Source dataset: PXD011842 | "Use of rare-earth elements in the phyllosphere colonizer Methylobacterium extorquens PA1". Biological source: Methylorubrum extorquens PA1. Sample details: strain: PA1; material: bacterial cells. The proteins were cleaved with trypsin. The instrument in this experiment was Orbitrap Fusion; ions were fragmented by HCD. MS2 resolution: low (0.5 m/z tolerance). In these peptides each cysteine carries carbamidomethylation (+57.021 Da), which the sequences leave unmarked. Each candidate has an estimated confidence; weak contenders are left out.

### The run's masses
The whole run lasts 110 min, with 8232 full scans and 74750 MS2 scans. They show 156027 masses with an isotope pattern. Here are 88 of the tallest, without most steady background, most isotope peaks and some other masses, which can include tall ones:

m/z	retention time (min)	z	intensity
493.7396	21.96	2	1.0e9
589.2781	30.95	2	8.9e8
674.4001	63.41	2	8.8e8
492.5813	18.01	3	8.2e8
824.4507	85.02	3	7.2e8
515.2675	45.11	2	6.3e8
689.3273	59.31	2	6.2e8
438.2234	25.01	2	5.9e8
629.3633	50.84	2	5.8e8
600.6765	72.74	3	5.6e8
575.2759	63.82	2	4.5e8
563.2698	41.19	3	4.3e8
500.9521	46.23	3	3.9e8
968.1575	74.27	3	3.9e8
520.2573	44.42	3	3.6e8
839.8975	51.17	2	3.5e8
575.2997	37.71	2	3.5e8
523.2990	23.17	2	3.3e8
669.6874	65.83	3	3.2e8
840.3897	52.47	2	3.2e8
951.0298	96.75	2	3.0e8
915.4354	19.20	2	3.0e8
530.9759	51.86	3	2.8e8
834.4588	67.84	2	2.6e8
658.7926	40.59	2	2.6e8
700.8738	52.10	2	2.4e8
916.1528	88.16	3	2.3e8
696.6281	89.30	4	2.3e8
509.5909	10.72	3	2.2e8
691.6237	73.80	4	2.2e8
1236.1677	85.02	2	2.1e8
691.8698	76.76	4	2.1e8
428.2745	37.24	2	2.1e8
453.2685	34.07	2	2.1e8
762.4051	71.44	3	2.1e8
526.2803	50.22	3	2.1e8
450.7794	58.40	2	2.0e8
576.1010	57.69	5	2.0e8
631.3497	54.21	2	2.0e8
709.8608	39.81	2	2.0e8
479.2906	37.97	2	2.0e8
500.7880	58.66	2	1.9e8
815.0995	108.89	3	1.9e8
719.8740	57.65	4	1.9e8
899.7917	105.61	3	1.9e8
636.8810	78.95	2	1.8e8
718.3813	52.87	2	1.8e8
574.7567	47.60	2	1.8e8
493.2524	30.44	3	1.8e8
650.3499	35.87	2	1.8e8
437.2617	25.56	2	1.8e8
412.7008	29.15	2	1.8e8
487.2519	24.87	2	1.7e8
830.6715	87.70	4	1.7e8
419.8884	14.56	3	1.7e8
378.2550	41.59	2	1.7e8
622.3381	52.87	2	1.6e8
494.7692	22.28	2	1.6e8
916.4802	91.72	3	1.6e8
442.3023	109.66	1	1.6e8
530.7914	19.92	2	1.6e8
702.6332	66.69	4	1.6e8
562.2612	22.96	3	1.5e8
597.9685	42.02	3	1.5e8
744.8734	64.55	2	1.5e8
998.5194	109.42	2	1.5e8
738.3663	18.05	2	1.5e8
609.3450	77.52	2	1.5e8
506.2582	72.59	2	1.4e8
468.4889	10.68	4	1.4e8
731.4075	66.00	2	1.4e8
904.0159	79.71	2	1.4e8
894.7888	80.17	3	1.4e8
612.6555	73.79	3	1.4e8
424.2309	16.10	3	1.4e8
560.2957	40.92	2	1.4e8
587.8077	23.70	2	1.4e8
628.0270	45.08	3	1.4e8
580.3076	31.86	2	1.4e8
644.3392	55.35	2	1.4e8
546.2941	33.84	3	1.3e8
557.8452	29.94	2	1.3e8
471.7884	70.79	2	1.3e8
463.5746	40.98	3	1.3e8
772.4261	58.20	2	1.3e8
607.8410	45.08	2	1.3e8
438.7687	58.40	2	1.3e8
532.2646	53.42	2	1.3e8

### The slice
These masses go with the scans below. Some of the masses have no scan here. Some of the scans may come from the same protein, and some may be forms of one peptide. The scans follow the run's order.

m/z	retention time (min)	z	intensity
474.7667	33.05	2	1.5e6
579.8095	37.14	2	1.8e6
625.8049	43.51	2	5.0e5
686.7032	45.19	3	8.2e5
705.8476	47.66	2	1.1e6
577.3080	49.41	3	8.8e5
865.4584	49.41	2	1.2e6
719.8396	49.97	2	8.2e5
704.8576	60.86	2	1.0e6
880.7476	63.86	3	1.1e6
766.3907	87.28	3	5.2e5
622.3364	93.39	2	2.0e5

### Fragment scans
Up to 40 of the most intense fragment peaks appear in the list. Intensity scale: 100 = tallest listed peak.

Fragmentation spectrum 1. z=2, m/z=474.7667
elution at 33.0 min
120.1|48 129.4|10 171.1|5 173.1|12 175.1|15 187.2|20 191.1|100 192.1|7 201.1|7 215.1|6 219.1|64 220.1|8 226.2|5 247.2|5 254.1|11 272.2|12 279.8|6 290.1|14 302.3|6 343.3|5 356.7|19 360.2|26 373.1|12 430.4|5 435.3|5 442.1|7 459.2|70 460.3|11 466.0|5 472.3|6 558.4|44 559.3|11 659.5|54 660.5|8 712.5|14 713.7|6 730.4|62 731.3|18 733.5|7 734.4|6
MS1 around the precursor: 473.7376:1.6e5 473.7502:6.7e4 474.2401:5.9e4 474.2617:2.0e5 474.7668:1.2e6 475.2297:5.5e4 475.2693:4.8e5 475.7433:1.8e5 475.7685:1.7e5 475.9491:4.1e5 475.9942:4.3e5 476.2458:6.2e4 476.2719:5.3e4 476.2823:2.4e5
Peptide: AFATVVANR, near certain
Source protein: Apolipoprotein A1/A4/E (KEC54_25680, A0AAX3WDI4, Methylorubrum extorquens)
Explained peaks:
imm. F 120.1
y_1 175.1
a_2 191.1
b_2-H2O 201.1
b_2 219.1
b_3-H2O or y_2-NH3 272.2
y_5++ 279.8
b_3 290.1
y_3-NH3 343.3
y_7-H2O++ 356.7
y_3 360.2
y_4 459.2
y_4 M+1 460.3
precursor-H2O++ 466.0
b_5-H2O 472.3
y_5 558.4
y_5 M+1 559.3
y_6 659.5
y_7 730.4
y_7 M+1 731.3

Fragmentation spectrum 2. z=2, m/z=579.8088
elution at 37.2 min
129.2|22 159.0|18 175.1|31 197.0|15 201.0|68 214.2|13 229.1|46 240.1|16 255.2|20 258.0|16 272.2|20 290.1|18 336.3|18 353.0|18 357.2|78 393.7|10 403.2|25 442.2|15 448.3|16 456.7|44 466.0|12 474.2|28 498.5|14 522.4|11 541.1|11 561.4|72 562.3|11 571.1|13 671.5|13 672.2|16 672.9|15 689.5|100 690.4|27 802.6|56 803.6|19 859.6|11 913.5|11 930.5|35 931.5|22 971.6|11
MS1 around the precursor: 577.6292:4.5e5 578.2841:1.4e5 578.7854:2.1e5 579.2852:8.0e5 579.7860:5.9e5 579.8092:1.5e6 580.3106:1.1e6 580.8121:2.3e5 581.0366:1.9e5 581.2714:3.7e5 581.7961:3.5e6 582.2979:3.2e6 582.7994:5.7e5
Peptide: VEQIQSALDR, near certain
Source protein: Apolipoprotein A1/A4/E (KEC54_25680, A0AAX3WDI4, Methylorubrum extorquens)
Explained peaks:
y_1 175.1
a_2 201.0
b_2 229.1
y_2-H2O or y_5-H2O++ 272.2
y_2 290.1
y_6-H2O++ 336.3
b_3 357.2
y_3 403.2
a_4 442.2
y_8++ 466.0
y_4 474.2
y_5 561.4
y_5 M+1 562.3
precursor-H2O++ 571.1
y_6 689.5
y_6 M+1 690.4
y_7 802.6
y_7 M+1 803.6
y_8-NH3 913.5
y_8 930.5
y_8 M+1 931.5

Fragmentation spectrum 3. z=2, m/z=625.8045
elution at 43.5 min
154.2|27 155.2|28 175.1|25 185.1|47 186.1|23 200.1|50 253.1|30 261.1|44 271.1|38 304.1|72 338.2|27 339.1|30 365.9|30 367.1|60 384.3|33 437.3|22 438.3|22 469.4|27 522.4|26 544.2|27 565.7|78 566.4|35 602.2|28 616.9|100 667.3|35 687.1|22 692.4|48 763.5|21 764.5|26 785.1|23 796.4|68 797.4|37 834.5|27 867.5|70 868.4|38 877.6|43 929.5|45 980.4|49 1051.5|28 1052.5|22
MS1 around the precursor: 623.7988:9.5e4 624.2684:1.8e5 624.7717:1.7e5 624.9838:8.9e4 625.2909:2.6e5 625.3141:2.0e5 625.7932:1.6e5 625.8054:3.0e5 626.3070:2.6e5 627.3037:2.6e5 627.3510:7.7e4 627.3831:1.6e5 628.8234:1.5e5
Peptide: QAALAETFDER, near certain
Source protein: Apolipoprotein A1/A4/E (KEC54_25680, A0AAX3WDI4, Methylorubrum extorquens)
Explained peaks:
y_1 175.1
b_2 200.1
b_3-H2O 253.1
b_3 271.1
y_2 304.1
b_4 384.3
b_5-H2O 437.3
y_4 566.4
precursor-H2O++ 616.9
y_5 667.3
y_6 796.4
y_6 M+1 797.4
y_7 867.5
y_7 M+1 868.4
y_8 980.4
y_9 1051.5
y_9 M+1 1052.5

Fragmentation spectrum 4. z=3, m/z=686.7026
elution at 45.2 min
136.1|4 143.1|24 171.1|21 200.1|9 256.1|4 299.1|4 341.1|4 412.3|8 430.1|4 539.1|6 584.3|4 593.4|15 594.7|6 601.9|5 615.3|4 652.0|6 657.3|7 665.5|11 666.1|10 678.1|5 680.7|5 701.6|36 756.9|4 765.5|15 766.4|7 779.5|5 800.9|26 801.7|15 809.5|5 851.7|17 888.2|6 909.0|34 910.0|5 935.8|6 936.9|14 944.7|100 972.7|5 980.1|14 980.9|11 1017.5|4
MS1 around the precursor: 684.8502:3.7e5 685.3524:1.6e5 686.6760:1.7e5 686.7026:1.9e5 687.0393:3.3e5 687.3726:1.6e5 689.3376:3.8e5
Peptide: VAADTAQASDRVSTQVVALR, near certain
Source protein: Apolipoprotein A1/A4/E (KEC54_25680, A0AAX3WDI4, Methylorubrum extorquens)
Explained peaks:
a_2 143.1
b_2 171.1
b_12-H2O++ 584.3
b_12++ 593.4
b_7 657.3
y_12++ 666.1
precursor-H2O+++ 680.7
y_13++ 701.6
y_14++ 765.5
b_16++ or y_15++ 800.9
y_16++ 851.7
y_17++ 909.0
y_18++ 944.7
y_9 972.7
y_19++ 980.1

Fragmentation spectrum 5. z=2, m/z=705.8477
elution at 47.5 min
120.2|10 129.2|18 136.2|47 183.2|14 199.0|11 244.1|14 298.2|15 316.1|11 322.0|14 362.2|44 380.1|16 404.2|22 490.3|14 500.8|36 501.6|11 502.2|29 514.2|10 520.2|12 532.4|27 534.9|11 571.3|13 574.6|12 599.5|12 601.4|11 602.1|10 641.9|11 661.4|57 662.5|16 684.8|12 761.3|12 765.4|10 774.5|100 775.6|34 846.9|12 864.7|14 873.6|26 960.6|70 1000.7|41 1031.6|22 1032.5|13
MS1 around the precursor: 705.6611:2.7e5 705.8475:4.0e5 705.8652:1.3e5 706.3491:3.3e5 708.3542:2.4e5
Peptide: ESYASVIEQGTAR, near certain
Source protein: Apolipoprotein A1/A4/E (KEC54_25680, A0AAX3WDI4, Methylorubrum extorquens)
Explained peaks:
imm. Y 136.2
b_2-H2O 199.0
b_3-H2O 362.2
b_3 380.1
y_4 404.2
b_5-H2O 520.2
y_5 532.4
y_6 661.4
y_6 M+1 662.5
y_7 774.5
y_7 M+1 775.6
y_8 873.6
y_9 960.6
y_10 1031.6
y_10 M+1 1032.5

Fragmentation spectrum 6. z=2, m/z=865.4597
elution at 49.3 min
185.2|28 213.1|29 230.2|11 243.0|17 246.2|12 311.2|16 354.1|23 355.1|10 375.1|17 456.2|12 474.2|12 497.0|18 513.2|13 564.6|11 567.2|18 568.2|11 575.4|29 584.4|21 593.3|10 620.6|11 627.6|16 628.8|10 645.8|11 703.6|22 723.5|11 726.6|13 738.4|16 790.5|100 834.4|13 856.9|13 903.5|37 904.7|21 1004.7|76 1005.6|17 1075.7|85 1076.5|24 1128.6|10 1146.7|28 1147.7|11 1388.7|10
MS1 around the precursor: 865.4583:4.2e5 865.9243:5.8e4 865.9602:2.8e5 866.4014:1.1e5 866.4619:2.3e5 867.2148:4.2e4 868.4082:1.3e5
Peptide: LVENQAATLSQTVEAR, near certain
Source protein: Apolipoprotein A1/A4/E (KEC54_25680, A0AAX3WDI4, Methylorubrum extorquens)
Explained peaks:
a_2 185.2
b_2 213.1
y_2 246.2
b_4 456.2
y_5 575.4
b_5 584.4
y_6 703.6
b_7 726.6
y_7 790.5
y_8 903.5
y_8 M+1 904.7
y_9 1004.7
y_9 M+1 1005.6
y_10 1075.7
y_10 M+1 1076.5
y_11-H2O 1128.6
y_11 1146.7
y_11 M+1 1147.7
y_13 1388.7

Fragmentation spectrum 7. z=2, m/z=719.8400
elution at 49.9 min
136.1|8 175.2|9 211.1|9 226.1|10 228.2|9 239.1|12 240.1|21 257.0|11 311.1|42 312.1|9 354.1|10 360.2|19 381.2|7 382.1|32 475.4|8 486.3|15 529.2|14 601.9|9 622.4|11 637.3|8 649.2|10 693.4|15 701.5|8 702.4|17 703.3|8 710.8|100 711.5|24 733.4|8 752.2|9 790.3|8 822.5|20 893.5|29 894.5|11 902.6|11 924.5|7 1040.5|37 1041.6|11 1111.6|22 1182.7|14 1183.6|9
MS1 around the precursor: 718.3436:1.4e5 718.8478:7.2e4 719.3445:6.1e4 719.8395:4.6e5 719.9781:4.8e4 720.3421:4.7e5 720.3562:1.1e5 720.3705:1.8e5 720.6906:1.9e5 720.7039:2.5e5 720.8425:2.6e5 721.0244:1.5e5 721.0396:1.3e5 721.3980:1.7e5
Peptide: QQAAFAEAFDGQR, near certain
Source protein: Apolipoprotein A1/A4/E (KEC54_25680, A0AAX3WDI4, Methylorubrum extorquens)
Explained peaks:
y_1 175.2
b_2-H2O 239.1
b_2-NH3 240.1
b_2 257.0
b_3-NH3 311.1
y_3 360.2
b_4-H2O 381.2
b_4-NH3 382.1
y_4 475.4
b_5-NH3 529.2
y_5 622.4
y_6 693.4
precursor-H2O++ 710.8
y_7 822.5
y_8 893.5
y_8 M+1 894.5
y_9 1040.5
y_9 M+1 1041.6
y_10 1111.6
y_11 1182.7
y_11 M+1 1183.6

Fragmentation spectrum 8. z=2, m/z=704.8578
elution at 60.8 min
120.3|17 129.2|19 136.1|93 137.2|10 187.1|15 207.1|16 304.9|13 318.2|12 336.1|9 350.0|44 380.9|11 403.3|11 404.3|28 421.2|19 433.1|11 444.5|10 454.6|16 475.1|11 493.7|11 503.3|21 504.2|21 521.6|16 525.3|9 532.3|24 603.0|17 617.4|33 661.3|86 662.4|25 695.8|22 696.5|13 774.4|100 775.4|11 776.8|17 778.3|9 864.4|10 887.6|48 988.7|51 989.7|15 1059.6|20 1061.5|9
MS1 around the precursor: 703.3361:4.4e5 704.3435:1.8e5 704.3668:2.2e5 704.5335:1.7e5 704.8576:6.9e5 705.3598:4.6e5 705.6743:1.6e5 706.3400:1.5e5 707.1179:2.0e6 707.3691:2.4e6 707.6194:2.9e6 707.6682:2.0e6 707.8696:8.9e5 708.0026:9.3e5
Peptide: DAYATLIEQGTAR, near certain
Source protein: Apolipoprotein A1/A4/E (KEC54_25680, A0AAX3WDI4, Methylorubrum extorquens)
Explained peaks:
imm. Y 136.1
b_2 187.1
b_3 350.0
b_4-H2O 403.3
y_4 404.3
b_4 421.2
y_8++ 444.5
b_5-H2O 504.2
y_5 532.3
y_11-H2O++ 603.0
y_6 661.3
y_6 M+1 662.4
precursor-H2O++ 695.8
y_7 774.4
y_7 M+1 775.4
y_8 887.6
y_9 988.7
y_9 M+1 989.7
y_10 1059.6

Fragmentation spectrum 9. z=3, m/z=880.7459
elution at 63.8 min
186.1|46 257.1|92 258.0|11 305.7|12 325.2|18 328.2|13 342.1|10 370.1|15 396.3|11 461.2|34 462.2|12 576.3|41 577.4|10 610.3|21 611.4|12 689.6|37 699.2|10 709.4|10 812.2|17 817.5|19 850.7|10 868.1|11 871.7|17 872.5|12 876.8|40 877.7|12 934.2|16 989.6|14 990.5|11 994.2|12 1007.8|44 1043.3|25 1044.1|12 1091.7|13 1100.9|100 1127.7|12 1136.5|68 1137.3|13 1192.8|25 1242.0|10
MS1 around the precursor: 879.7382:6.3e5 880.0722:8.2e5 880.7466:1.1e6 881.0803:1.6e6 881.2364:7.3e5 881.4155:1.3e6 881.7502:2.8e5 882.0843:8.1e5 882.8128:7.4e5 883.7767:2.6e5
Peptide: ANALADAFDERQDAYTAQIDGGTAR, near certain
Source protein: Apolipoprotein A1/A4/E (KEC54_25680, A0AAX3WDI4, Methylorubrum extorquens)
Explained peaks:
b_2 186.1
b_3 257.1
a_4 342.1
b_4 370.1
y_5 461.2
y_5 M+1 462.2
y_6 576.3
y_6 M+1 577.4
b_7-NH3 610.3
y_7 689.6
b_13++ 709.4
y_15++ 812.2
y_8 817.5
y_16++ or b_16++ 876.8
y_17++ 934.2
y_10 989.6
y_10 M+1 990.5
y_18++ 1007.8
y_19++ 1043.3
y_20-H2O++ 1091.7
y_20++ 1100.9
y_21++ 1136.5
y_22++ 1192.8

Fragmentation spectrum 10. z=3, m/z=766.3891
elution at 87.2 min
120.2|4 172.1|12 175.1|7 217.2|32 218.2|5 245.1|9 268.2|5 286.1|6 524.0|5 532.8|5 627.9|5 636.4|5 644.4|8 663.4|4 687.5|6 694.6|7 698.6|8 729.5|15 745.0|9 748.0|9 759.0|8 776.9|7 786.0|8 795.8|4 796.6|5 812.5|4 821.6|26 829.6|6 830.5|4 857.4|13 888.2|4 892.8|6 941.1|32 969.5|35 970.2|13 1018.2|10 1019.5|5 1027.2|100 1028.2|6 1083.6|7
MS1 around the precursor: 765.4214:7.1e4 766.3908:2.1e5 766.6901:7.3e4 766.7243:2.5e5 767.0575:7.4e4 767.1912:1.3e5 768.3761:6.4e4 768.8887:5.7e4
Peptide: MIDGPAAALADALAEREQALDR, near certain
Source protein: Apolipoprotein A1/A4/E (KEC54_25680, A0AAX3WDI4, Methylorubrum extorquens)
Explained peaks:
y_1 175.1
a_2 217.2
b_2 245.1
y_11++ 636.4
y_13++ 729.5
y_14-H2O++ 776.9
y_14++ 786.0
y_15++ 821.6
y_16++ 857.4
y_17++ 892.8
y_18++ 941.1
y_19++ 969.5
y_20-H2O++ 1018.2
y_20++ 1027.2
y_21++ 1083.6

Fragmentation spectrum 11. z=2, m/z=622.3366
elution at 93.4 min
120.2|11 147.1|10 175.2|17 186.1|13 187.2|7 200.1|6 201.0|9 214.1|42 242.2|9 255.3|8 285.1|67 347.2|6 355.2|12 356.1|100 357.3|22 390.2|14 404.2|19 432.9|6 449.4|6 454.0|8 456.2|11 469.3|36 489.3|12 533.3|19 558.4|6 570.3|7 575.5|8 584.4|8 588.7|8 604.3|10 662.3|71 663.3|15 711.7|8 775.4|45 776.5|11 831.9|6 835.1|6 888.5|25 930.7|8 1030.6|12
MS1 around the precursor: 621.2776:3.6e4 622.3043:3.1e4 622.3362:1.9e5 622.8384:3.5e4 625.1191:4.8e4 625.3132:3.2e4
Peptide: (+43.01)-AVAALIEEGTAR, very likely
Source protein: Apolipoprotein A1/A4/E (KEC54_25680, A0AAX3WDI4, Methylorubrum extorquens)
Explained peaks:
y_1 175.2
a_2 186.1
b_2 214.1
b_3 285.1
y_3 347.2
b_4 356.1
b_4 M+1 357.3
y_4 404.2
b_5 469.3
y_5 533.3
y_6 662.3
y_6 M+1 663.3
y_7 775.4
y_7 M+1 776.5
y_8 888.5
y_10 1030.6

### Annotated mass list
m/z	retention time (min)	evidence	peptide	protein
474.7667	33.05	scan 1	AFATVVANR	Apolipoprotein A1/A4/E (A0AAX3WDI4)
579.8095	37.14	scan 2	VEQIQSALDR	Apolipoprotein A1/A4/E (A0AAX3WDI4)
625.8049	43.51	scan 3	QAALAETFDER	Apolipoprotein A1/A4/E (A0AAX3WDI4)
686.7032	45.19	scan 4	VAADTAQASDRVSTQVVALR	Apolipoprotein A1/A4/E (A0AAX3WDI4)
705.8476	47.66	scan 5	ESYASVIEQGTAR	Apolipoprotein A1/A4/E (A0AAX3WDI4)
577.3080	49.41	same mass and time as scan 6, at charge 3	LVENQAATLSQTVEAR	Apolipoprotein A1/A4/E (A0AAX3WDI4)
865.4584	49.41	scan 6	LVENQAATLSQTVEAR	Apolipoprotein A1/A4/E (A0AAX3WDI4)
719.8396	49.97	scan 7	QQAAFAEAFDGQR	Apolipoprotein A1/A4/E (A0AAX3WDI4)
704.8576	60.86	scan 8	DAYATLIEQGTAR	Apolipoprotein A1/A4/E (A0AAX3WDI4)
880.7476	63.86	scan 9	ANALADAFDERQDAYTAQIDGGTAR	Apolipoprotein A1/A4/E (A0AAX3WDI4)
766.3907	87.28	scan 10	MIDGPAAALADALAEREQALDR	Apolipoprotein A1/A4/E (A0AAX3WDI4)
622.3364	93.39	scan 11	(+43.01)-AVAALIEEGTAR	Apolipoprotein A1/A4/E (A0AAX3WDI4)

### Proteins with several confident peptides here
- Scans 1, 2, 3, 4, 5, 6, 7, 8, 9, 10 and 11: 11 peptides of Apolipoprotein A1/A4/E (KEC54_25680, A0AAX3WDI4, Methylorubrum extorquens). These scans cover residues 1850-1865, 1879-1912, 1937-1948, 1959-1984, 2080-2092, 2140-2150, 2201-2222 and 2315-2344 of its 2801 residues.